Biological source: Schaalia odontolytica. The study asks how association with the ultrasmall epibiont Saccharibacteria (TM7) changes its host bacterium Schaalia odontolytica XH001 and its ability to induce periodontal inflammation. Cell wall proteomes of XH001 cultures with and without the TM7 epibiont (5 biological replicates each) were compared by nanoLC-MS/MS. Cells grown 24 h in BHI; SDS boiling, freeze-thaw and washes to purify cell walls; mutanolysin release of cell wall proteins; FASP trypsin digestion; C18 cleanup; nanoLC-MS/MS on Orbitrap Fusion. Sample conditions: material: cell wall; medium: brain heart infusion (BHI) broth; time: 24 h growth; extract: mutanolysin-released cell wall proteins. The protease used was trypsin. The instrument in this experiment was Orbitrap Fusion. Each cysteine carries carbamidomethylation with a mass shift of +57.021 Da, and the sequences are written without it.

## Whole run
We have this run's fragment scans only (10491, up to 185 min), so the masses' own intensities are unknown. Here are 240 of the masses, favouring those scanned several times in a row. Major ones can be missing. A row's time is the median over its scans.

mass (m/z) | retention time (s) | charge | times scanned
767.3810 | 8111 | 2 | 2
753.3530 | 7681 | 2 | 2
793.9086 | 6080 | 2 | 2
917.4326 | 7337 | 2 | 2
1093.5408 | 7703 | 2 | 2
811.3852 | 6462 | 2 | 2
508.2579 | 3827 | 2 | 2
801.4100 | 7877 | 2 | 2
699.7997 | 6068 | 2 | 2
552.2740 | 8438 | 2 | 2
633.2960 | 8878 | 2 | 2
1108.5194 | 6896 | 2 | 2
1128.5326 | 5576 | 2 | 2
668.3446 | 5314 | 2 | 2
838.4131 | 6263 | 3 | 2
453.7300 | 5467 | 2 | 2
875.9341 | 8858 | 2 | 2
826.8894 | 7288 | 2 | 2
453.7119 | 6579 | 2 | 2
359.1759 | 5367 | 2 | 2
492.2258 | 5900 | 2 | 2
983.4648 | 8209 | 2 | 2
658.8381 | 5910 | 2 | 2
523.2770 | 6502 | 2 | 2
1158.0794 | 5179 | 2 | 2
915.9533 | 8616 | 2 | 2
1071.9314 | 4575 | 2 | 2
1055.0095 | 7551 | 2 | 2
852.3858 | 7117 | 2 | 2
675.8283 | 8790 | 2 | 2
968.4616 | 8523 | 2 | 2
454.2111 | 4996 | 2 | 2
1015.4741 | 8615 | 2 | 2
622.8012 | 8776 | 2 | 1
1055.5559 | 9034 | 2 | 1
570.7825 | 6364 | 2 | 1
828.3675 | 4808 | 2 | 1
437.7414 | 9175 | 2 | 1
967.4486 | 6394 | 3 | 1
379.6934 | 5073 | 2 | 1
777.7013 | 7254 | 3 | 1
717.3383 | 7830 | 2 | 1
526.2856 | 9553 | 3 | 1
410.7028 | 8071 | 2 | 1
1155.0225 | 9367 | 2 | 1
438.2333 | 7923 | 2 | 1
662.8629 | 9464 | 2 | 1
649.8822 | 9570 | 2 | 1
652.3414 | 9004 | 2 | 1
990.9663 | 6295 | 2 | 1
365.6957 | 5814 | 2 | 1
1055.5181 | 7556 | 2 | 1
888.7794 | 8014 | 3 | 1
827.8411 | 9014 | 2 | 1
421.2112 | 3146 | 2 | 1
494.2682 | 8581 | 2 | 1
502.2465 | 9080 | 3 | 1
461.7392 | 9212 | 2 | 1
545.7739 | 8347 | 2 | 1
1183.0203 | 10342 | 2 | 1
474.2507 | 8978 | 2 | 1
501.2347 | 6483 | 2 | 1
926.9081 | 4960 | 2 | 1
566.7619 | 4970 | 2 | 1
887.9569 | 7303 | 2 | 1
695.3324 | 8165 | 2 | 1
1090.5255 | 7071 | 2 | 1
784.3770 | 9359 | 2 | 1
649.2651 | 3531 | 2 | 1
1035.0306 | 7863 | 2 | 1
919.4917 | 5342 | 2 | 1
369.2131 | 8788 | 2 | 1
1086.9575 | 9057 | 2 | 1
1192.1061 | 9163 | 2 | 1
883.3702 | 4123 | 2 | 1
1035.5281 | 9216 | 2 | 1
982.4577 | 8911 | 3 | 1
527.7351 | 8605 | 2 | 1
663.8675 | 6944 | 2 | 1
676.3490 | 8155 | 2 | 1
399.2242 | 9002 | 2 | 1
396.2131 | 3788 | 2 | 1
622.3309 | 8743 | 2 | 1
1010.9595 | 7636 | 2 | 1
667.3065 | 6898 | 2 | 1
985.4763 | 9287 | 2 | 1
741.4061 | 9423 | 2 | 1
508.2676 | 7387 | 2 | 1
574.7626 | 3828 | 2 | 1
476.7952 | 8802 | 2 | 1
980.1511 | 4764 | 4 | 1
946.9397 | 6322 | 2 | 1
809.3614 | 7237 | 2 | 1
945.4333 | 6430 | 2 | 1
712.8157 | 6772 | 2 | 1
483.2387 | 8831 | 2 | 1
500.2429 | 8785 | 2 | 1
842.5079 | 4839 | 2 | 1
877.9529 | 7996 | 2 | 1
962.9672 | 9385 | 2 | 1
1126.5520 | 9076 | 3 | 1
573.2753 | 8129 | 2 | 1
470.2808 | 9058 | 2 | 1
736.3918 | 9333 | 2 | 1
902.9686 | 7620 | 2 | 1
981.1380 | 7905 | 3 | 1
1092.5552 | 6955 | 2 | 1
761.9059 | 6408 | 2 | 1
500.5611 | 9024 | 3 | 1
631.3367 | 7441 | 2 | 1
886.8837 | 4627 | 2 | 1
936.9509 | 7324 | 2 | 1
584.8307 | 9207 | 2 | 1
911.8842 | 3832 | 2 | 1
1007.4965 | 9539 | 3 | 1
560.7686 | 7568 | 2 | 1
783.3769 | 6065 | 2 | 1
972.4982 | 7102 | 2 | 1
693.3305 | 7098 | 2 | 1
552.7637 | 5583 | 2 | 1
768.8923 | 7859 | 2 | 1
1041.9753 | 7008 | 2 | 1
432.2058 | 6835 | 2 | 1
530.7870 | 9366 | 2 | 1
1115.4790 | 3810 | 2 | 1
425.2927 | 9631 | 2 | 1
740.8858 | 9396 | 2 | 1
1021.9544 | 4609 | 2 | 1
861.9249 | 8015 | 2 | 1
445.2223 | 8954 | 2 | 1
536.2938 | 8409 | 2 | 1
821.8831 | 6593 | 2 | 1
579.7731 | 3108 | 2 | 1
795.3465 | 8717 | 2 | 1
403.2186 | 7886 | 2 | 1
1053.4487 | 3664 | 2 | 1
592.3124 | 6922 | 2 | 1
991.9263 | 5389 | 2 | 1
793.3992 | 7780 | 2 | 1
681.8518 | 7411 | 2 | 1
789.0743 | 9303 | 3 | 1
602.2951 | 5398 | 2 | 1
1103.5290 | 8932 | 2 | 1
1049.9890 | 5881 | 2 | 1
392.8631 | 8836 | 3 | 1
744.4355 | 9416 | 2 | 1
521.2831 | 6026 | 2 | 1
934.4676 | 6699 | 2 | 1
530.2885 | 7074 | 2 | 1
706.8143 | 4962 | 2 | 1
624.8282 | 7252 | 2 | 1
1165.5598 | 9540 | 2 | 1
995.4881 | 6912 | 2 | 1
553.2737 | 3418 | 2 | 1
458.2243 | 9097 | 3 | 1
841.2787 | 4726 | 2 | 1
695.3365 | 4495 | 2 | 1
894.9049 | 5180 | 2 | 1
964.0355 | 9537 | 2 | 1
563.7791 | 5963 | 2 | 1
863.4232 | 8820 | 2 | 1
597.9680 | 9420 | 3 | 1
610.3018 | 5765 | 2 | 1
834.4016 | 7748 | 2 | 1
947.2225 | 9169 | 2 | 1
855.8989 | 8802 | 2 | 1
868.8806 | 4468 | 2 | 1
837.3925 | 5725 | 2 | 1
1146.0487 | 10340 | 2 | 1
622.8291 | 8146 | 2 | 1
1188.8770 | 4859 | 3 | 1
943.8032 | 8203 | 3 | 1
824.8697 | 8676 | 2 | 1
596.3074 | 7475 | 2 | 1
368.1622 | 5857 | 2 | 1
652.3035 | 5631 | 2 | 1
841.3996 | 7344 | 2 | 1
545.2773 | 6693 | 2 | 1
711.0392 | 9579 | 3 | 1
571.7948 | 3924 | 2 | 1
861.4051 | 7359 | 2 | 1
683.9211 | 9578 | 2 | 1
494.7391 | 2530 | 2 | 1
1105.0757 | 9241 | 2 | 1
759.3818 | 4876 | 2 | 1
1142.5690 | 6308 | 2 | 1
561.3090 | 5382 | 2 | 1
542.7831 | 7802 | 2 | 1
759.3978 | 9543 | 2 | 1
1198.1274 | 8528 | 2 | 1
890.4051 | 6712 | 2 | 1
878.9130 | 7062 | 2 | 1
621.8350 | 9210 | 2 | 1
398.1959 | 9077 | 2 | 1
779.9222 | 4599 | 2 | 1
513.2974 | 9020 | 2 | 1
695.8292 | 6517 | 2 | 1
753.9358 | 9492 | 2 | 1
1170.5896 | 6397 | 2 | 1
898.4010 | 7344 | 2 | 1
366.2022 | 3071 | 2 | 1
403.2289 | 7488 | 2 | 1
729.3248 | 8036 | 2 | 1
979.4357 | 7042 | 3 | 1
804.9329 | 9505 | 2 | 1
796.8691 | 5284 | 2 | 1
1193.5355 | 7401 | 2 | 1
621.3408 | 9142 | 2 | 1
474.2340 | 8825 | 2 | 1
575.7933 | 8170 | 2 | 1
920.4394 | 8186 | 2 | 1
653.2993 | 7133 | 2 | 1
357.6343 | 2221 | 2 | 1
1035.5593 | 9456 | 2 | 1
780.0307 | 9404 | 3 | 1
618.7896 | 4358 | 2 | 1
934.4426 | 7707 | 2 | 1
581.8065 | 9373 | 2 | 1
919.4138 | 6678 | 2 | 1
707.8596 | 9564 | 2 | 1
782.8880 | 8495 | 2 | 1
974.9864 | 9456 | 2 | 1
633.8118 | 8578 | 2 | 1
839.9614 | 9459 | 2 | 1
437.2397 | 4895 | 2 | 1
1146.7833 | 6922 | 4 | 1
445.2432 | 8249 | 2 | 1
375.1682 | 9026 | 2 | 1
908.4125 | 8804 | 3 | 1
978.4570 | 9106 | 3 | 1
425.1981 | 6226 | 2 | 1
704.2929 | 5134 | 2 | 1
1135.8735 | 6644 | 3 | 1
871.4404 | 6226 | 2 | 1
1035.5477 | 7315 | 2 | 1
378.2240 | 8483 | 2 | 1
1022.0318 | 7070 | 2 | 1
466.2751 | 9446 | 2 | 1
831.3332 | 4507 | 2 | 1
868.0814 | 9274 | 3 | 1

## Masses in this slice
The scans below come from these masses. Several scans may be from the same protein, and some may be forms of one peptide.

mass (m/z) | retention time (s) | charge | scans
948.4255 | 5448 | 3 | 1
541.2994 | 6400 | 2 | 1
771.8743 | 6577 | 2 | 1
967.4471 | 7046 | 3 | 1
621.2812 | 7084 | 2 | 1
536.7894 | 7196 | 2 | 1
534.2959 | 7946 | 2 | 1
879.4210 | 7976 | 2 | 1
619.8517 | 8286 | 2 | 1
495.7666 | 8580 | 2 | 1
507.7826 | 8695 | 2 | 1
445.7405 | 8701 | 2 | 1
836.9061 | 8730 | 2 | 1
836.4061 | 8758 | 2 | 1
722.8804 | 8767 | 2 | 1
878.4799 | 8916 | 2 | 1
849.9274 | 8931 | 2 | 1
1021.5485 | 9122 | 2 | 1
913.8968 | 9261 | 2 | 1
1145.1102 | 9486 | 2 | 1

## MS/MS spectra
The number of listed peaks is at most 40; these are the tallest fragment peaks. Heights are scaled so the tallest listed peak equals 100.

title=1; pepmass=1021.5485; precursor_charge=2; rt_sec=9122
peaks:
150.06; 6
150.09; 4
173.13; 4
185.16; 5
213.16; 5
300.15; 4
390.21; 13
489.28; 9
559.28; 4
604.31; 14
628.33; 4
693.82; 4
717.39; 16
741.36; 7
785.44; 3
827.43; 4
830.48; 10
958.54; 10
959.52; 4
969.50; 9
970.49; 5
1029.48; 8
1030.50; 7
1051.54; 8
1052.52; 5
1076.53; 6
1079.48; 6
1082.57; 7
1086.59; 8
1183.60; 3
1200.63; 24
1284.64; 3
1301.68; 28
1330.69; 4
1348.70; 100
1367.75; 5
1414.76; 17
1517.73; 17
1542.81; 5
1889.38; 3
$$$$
Matches:
1. VLASEQLTNQQLLDVTNR - secure
Source protein: Beta-lactamase (APY09_03150, A0A0V8RZ65)
Assignments:
185.16 → a2
213.16 → b2
390.21 → y3
489.28 → y4
604.31 → y5
628.33 → b6
717.39 → y6
827.43 → y14-H2O++
830.48 → y7
958.54 → y8
1086.59 → y9
1183.60 → y10-NH3
1200.63 → y10
1284.64 → y11-NH3
1301.68 → y11
1414.76 → y12
1542.81 → y13

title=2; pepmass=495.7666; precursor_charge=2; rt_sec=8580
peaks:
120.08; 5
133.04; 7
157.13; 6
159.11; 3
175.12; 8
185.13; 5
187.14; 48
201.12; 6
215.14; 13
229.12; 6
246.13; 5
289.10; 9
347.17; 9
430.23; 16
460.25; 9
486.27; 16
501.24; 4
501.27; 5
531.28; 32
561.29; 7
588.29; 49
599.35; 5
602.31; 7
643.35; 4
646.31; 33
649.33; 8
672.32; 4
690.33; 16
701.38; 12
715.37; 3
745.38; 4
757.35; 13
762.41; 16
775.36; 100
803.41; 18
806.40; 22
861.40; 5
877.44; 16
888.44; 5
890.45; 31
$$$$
Matches:
1. IAGFTAPEGK - probable
Source protein: Succinate--CoA ligase [ADP-forming] subunit alpha (sucD, A0A2I1I194)
Assignments:
120.08 → imm(F)
157.13 → a2
185.13 → b2
430.23 → y4
501.27 → y5
602.31 → y6
806.40 → y8
877.44 → y9

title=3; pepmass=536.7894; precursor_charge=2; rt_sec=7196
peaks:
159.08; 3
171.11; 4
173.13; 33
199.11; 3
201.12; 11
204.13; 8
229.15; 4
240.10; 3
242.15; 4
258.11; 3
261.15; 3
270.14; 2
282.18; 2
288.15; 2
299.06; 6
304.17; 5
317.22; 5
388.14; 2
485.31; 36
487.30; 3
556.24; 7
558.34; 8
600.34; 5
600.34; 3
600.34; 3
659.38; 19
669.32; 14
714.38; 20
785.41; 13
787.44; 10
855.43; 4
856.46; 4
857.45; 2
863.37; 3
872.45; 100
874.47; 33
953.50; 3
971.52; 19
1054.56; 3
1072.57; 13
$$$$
Matches:
1. TPSQTAQIAR - secure
Source protein: Succinate--CoA ligase [ADP-forming] subunit alpha (sucD, A0A2I1I194)
Assignments:
171.11 → a2
199.11 → b2
487.30 → y4
558.34 → y5
659.38 → y6
787.44 → y7
856.46 → y8-H2O
857.45 → y8-NH3
874.47 → y8
971.52 → y9
1072.57 → p

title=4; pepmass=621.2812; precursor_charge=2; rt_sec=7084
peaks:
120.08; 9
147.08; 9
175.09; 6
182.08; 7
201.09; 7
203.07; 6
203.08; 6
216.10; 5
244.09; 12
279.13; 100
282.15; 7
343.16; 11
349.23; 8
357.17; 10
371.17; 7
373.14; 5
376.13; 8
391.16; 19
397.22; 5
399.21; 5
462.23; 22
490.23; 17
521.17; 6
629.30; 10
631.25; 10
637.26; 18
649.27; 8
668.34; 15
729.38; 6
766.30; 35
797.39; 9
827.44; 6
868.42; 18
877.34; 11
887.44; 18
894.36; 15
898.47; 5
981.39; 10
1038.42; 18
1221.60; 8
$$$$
Matches:
1. AMMESVVSQPY - favoured
Source protein: Beta-lactamase (APY09_03150, A0A0V8RZ65), if the peptide is right
Assignments:
175.09 → a2
182.08 → y1
203.08 → b2
279.13 → y2
631.25 → b6-H2O
649.27 → b6

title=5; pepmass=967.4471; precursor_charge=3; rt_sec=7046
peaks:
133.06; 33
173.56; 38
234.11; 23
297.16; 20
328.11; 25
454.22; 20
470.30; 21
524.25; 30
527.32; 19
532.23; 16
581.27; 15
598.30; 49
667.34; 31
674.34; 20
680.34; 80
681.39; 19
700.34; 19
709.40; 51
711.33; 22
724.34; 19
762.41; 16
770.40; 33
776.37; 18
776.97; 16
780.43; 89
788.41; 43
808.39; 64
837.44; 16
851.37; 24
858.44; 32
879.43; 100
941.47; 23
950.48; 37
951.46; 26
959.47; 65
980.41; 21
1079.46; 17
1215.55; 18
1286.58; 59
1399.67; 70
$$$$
Matches:
1. PIFTEDELDTPLDYESVGAAGSM[+15.9949]LGTR - outside chance
Source protein: NADH-quinone oxidoreductase subunit F (APY09_04545, A0A0V8S009), if the peptide is right
Assignments:
297.16 → y5++
680.34 → y6
808.39 → y8
879.43 → y9

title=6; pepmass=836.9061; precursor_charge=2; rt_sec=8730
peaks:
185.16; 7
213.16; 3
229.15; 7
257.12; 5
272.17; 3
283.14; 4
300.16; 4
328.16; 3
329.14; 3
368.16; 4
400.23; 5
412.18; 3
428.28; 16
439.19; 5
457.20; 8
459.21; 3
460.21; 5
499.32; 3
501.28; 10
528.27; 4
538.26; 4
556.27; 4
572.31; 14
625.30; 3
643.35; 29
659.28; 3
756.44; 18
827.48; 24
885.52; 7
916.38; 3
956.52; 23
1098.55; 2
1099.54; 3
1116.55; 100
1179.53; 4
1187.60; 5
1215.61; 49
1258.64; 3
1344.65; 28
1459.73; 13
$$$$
Matches:
1. AGAGAEVCEAIAATGAPR selected as M+1 - probable
Source protein: TRAM domain protein (APY09_08470, A0A0V8RRE7)
Assignments:
257.12 → b4
272.17 → y2
328.16 → b5
329.14 → internal-AGAE
400.23 → y4
439.19 → b6-H2O
457.20 → b6
501.28 → y5
538.26 → b7-H2O
556.27 → b7
572.31 → y6
643.35 → y7
756.44 → y8
827.48 → y9
916.38 → b10
956.52 → y10
1098.55 → y11-H2O
1099.54 → y11-H2O isotope
1116.55 → y11
1215.61 → y12
1344.65 → y13

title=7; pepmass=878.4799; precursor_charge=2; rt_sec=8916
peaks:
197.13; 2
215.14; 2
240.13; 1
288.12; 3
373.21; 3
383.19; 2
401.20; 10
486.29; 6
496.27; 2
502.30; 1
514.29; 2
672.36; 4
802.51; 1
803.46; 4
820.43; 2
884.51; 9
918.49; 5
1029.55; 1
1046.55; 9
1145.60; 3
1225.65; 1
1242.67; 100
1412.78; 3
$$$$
Matches:
1. ITEGIPVQDSTIVVER - secure
Source protein: Succinate--CoA ligase [ADP-forming] subunit alpha (sucD, A0A2I1I194)
Assignments:
197.13 → b2-H2O
215.14 → b2
288.12 → internal-TEG
373.21 → a4
383.19 → b4-H2O
401.20 → b4
486.29 → a5
496.27 → b5-H2O
502.30 → y4
514.29 → b5
803.46 → y7
918.49 → y8
1046.55 → y9
1225.65 → y11-NH3
1242.67 → y11
1412.78 → y13

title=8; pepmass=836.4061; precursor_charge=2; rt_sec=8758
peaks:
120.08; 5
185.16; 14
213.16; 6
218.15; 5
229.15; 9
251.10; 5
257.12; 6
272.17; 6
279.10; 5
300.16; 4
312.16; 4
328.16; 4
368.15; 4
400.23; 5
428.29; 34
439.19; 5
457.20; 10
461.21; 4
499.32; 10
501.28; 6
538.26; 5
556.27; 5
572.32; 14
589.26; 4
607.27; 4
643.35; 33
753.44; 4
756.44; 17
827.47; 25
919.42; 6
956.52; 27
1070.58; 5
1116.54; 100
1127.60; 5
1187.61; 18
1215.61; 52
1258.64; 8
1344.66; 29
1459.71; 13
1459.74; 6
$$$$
Matches:
1. AGAGAEVCEAIAATGAPR - secure
Source protein: TRAM domain protein (APY09_08470, A0A0V8RRE7)
Assignments:
257.12 → b4
272.17 → y2
328.16 → b5
400.23 → y4
439.19 → b6-H2O
457.20 → b6
501.28 → y5
538.26 → b7-H2O
556.27 → b7
572.32 → y6
643.35 → y7
756.44 → y8
827.47 → y9
956.52 → y10
1116.54 → y11
1215.61 → y12
1344.66 → y13

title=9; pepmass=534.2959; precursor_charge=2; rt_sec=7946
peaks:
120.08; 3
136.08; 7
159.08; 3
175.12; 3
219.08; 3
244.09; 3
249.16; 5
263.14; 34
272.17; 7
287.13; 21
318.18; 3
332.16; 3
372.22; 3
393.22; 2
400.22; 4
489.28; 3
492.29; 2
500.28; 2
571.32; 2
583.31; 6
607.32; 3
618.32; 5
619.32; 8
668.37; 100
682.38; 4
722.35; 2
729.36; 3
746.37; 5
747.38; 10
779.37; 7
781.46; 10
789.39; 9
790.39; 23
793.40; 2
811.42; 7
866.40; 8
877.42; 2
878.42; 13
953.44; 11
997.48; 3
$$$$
Matches:
1. TGQIPAVEPR - secure
Source protein: Mechanosensitive ion channel protein MscS (APY09_01760, A0A0V8RYT8)
Assignments:
159.08 → b2
175.12 → y1
272.17 → y2
287.13 → b3
372.22 → a4
400.22 → b4
500.28 → y4
571.32 → y5
668.37 → y6
781.46 → y7

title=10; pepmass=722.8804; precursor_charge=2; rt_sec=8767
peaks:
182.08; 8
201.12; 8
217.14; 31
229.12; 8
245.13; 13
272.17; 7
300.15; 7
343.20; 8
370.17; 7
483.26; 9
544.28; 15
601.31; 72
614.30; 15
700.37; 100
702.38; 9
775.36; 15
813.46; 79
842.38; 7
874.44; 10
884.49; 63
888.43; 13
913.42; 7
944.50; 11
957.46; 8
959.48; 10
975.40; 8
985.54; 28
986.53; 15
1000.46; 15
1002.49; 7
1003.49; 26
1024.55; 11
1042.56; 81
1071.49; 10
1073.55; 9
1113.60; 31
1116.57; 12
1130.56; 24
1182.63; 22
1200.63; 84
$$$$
Matches:
1. MLSAGTAIVGGTNPR - secure
Source protein: Succinate--CoA ligase [ADP-forming] subunit alpha (sucD, A0A2I1I194)
Assignments:
201.12 → internal-LS
217.14 → a2
245.13 → b2
272.17 → y2
370.17 → internal-GTNP
544.28 → y5
601.31 → y6
614.30 → b7-H2O
700.37 → y7
813.46 → y8
884.49 → y9
985.54 → y10
1024.55 → y11-H2O
1042.56 → y11
1113.60 → y12
1182.63 → y13-H2O
1200.63 → y13

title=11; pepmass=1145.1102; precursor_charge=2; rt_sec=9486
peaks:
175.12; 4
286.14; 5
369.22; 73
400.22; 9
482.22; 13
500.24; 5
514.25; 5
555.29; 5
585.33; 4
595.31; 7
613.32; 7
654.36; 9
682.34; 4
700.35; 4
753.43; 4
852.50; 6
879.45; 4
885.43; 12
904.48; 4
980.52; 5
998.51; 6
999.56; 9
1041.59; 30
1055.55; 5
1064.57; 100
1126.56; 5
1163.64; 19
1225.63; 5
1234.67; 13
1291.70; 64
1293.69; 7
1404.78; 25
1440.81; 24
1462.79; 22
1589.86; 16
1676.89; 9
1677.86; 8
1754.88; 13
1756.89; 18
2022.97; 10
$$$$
Matches:
1. EGVVDLSGQLGAVPDVVVADPPR - secure
Source protein: TRAM domain protein (APY09_08470, A0A0V8RRE7)
Assignments:
175.12 → y1
286.14 → b3
369.22 → y3
482.22 → b5-H2O
500.24 → b5
555.29 → y5
595.31 → b6-H2O
613.32 → b6
654.36 → y6
682.34 → b7-H2O
700.35 → b7
753.43 → y7
852.50 → y8
885.43 → b9
980.52 → b10-H2O
998.51 → b10
1064.57 → y10
1126.56 → b12
1163.64 → y11
1225.63 → b13
1234.67 → y12
1291.70 → y13
1404.78 → y14
1589.86 → y16
1676.89 → y17

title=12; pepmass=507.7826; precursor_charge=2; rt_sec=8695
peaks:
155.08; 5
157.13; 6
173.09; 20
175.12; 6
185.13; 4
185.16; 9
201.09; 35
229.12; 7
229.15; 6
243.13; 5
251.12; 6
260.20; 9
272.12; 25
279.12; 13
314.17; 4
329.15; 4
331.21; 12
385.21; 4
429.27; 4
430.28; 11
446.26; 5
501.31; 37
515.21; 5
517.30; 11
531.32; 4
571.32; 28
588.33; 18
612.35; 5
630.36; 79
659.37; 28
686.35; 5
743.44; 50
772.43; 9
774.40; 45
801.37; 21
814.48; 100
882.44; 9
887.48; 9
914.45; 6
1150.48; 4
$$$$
Matches:
1. AEALEAVGVR - secure
Source protein: Succinate--CoA ligase [ADP-forming] subunit alpha (sucD, A0A2I1I194)
Assignments:
157.13 → internal-AL-CO
173.09 → a2
175.12 → y1
185.13 → internal-AL
201.09 → b2
243.13 → internal-LE
272.12 → b3
331.21 → y3
385.21 → b4
430.28 → y4
501.31 → y5
612.35 → y6-H2O
630.36 → y6
743.44 → y7
814.48 → y8

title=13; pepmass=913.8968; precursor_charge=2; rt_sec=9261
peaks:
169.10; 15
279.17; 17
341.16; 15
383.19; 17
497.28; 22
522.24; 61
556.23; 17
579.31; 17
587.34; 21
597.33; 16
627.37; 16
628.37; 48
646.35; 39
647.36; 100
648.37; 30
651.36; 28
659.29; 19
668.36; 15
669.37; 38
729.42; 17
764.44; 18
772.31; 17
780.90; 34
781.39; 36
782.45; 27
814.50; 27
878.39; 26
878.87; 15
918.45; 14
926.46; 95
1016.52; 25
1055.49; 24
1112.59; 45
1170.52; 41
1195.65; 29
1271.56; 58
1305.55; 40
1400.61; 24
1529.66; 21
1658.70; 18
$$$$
Matches:
1. APEEETDEPAVHPGWY - secure
Source protein: Mechanosensitive ion channel protein MscS (APY09_01760, A0A0V8RYT8)
Assignments:
169.10 → b2
341.16 → internal-PGW
522.24 → y4
556.23 → b5
659.29 → y5
772.31 → b7
878.39 → y15++
926.46 → y8
1055.49 → y9
1170.52 → y10
1271.56 → y11
1305.55 → b12
1400.61 → y12
1529.66 → y13
1658.70 → y14

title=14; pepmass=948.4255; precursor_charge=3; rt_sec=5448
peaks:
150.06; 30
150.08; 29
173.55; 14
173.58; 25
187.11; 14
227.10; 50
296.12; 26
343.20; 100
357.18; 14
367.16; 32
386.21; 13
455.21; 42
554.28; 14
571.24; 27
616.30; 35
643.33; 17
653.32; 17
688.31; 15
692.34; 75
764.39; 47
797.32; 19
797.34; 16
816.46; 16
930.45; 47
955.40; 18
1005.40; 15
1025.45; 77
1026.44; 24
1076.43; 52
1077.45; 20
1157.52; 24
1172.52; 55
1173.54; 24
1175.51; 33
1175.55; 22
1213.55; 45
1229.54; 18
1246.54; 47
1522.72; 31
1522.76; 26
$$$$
Matches:
1. AATDEATTDEAVAPESAPAEDSAPEVEVA - uncertain
Source protein: Mechanosensitive ion channel protein MscS (APY09_01760, A0A0V8RYT8), if the peptide is right
Assignments:
643.33 → y6
1005.40 → b10
1076.43 → b11
1157.52 → b12-H2O
1175.51 → b12
1213.55 → y12
1246.54 → b13

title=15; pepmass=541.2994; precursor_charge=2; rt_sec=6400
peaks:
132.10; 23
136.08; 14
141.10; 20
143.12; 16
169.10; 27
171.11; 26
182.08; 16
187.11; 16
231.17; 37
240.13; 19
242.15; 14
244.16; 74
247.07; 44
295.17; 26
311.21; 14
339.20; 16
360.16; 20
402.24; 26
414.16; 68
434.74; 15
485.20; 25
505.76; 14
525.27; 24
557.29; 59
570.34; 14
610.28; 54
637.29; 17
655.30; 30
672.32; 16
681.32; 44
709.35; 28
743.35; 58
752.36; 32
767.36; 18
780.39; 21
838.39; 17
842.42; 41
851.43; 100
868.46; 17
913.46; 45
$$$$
Matches:
1. AVAPSGGDPVVL - secure
Source protein: TRAM domain protein (APY09_08470, A0A0V8RRE7)
Assignments:
132.10 → y1
143.12 → a2
171.11 → b2
231.17 → y2
242.15 → b3
311.21 → a4
339.20 → b4
414.16 → internal-PSGGD
637.29 → b8-H2O
655.30 → b8
752.36 → b9
851.43 → b10

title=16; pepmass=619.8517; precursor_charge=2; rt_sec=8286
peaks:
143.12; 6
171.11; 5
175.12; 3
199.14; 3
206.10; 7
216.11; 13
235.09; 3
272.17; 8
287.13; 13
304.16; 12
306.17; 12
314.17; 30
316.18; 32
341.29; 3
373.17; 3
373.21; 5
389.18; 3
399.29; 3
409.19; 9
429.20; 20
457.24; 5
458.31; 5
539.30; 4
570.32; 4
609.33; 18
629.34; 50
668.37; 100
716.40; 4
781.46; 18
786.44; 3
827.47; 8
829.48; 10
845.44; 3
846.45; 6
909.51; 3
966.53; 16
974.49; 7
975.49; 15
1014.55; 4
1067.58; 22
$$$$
Matches:
1. AVTGQIPAVEPR selected as M+1 - secure
Source protein: Mechanosensitive ion channel protein MscS (APY09_01760, A0A0V8RYT8)
Assignments:
143.12 → a2
171.11 → b2
175.12 → y1
272.17 → y2
287.13 → internal-TGQ
457.24 → b5
570.32 → b6
668.37 → y6
781.46 → y7
909.51 → y8
966.53 → b10
1067.58 → y10

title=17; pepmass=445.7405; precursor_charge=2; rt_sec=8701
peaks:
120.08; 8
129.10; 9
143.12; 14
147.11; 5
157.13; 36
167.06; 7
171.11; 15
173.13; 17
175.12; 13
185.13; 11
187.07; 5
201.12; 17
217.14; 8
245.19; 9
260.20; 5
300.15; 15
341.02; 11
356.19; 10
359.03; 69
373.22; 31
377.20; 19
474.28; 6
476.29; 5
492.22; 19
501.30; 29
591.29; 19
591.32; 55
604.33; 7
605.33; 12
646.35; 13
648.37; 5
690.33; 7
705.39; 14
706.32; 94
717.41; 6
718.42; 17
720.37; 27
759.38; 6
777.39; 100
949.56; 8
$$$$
Matches:
1. GGAGFPSGLK - probable
Source protein: NADH-quinone oxidoreductase subunit F (APY09_04545, A0A0V8S009)
Assignments:
120.08 → imm(F)
129.10 → y1-H2O
147.11 → y1
260.20 → y2
501.30 → y5
648.37 → y6
705.39 → y7

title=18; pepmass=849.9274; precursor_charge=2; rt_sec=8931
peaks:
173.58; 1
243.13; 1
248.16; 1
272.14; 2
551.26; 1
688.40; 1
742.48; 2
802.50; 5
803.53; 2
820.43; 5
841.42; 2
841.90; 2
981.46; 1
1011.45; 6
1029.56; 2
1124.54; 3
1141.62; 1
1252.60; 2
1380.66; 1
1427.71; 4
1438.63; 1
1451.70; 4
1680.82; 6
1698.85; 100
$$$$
Matches:
1. RDPSTGPANDIQQATK - probable
Source protein: ATP-dependent zinc metalloprotease FtsH (ftsH_2, A0A2X0U4J2)
Assignments:
248.16 → y2
272.14 → b2
688.40 → y6
841.42 → p-NH3++
1011.45 → b10
1124.54 → b11
1252.60 → b12
1380.66 → b13
1427.71 → y14
1451.70 → b14
1698.85 → p

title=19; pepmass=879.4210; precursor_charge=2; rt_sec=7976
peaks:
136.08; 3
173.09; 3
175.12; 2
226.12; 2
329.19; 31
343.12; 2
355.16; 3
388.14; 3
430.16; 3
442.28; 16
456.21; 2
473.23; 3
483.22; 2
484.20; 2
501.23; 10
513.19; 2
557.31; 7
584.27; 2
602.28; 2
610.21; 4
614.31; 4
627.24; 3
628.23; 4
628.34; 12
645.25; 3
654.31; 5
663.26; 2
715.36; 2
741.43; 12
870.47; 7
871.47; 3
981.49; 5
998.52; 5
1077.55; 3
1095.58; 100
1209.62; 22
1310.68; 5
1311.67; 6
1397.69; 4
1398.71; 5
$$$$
Matches:
1. SDGTSTNPQELADIPGR - secure
Source protein: DUF4853 domain-containing protein (APY09_01980, A0A0V8RYL4)
Assignments:
175.12 → y1
226.12 → internal-PQ
329.19 → y3
343.12 → b4-H2O
355.16 → internal-PQE
430.16 → b5-H2O
442.28 → y4
557.31 → y5
628.34 → y6
645.25 → b7-H2O
654.31 → internal-PQELAD
663.26 → b7
741.43 → y7
870.47 → y8
981.49 → y9-NH3
998.52 → y9
1095.58 → y10
1209.62 → y11
1310.68 → y12
1397.69 → y13
1398.71 → y13 isotope

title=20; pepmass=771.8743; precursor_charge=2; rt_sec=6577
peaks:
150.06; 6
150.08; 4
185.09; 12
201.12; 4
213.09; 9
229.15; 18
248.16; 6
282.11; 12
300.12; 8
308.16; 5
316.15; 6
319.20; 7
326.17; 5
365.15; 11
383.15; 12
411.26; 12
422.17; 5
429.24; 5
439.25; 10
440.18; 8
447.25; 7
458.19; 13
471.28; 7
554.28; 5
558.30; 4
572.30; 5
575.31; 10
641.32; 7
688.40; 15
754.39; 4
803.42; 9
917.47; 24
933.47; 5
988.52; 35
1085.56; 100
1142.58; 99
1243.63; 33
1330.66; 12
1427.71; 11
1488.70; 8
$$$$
Against scan 18, this peptide measures about 156.11 Da lighter. The peaks in common include that scan's y2, y6 and y14.
Matches:
1. DPSTGPANDIQQATK - secure
Source protein: ATP-dependent zinc metalloprotease FtsH (ftsH_2, A0A2X0U4J2)
Assignments:
185.09 → a2
213.09 → b2
248.16 → y2
282.11 → b3-H2O
300.12 → b3
319.20 → y3
383.15 → b4-H2O
440.18 → b5-H2O
447.25 → y4
458.19 → b5
575.31 → y5
688.40 → y6
803.42 → y7
917.47 → y8
1085.56 → y10
1142.58 → y11
1243.63 → y12
1330.66 → y13
1427.71 → y14

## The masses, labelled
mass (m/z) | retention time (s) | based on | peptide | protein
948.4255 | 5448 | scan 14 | AATDEATTDEAVAPESAPAEDSAPEVEVA (uncertain) | Mechanosensitive ion channel protein MscS (A0A0V8RYT8), if the peptide is right
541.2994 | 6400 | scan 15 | AVAPSGGDPVVL | TRAM domain protein (A0A0V8RRE7)
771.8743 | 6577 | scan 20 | DPSTGPANDIQQATK | ATP-dependent zinc metalloprotease FtsH (A0A2X0U4J2)
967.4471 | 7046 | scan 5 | PIFTEDELDTPLDYESVGAAGSM[+15.9949]LGTR (only a guess) | NADH-quinone oxidoreductase subunit F (A0A0V8S009), if the peptide is right
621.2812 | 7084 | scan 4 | AMMESVVSQPY (uncertain) | Beta-lactamase (A0A0V8RZ65), if the peptide is right
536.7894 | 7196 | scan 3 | TPSQTAQIAR | sucD
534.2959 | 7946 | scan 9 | TGQIPAVEPR | Mechanosensitive ion channel protein MscS (A0A0V8RYT8)
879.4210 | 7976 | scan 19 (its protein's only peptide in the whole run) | SDGTSTNPQELADIPGR | DUF4853 domain-containing protein (A0A0V8RYL4) (rests on one peptide)
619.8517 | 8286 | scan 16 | AVTGQIPAVEPR selected as M+1 | Mechanosensitive ion channel protein MscS (A0A0V8RYT8)
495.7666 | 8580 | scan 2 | IAGFTAPEGK | sucD
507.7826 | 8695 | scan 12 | AEALEAVGVR | sucD
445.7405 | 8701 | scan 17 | GGAGFPSGLK | NADH-quinone oxidoreductase subunit F (A0A0V8S009)
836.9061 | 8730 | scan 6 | AGAGAEVCEAIAATGAPR selected as M+1 | TRAM domain protein (A0A0V8RRE7)
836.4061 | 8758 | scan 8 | AGAGAEVCEAIAATGAPR | TRAM domain protein (A0A0V8RRE7)
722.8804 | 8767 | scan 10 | MLSAGTAIVGGTNPR | sucD
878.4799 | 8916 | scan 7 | ITEGIPVQDSTIVVER | sucD
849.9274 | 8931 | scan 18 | RDPSTGPANDIQQATK | ATP-dependent zinc metalloprotease FtsH (A0A2X0U4J2)
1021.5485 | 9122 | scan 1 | VLASEQLTNQQLLDVTNR | Beta-lactamase (A0A0V8RZ65)
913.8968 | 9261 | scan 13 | APEEETDEPAVHPGWY | Mechanosensitive ion channel protein MscS (A0A0V8RYT8)
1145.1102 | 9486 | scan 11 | EGVVDLSGQLGAVPDVVVADPPR | TRAM domain protein (A0A0V8RRE7)

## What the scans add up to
- Scans 2, 3, 7, 10 and 12: 5 peptides of Succinate--CoA ligase [ADP-forming] subunit alpha (sucD, A0A2I1I194). These scans cover residues 28-42, 114-129, 250-259, 279-288 and 292-301 of its 306 residues.
- Scans 6, 8, 11 and 15: 3 peptides of TRAM domain protein (APY09_08470, A0A0V8RRE7). These scans cover residues 224-235 and 361-401 of its 449 residues.
- Scans 9, 13 and 16: 3 peptides of Mechanosensitive ion channel protein MscS (APY09_01760, A0A0V8RYT8). These scans cover residues 823-838 and 882-893 of its 1126 residues. Scan 14 may belong here too.
- Scans 18 and 20: 2 peptides of ATP-dependent zinc metalloprotease FtsH (ftsH_2, A0A2X0U4J2). These scans cover residues 505-520 of its 681 residues.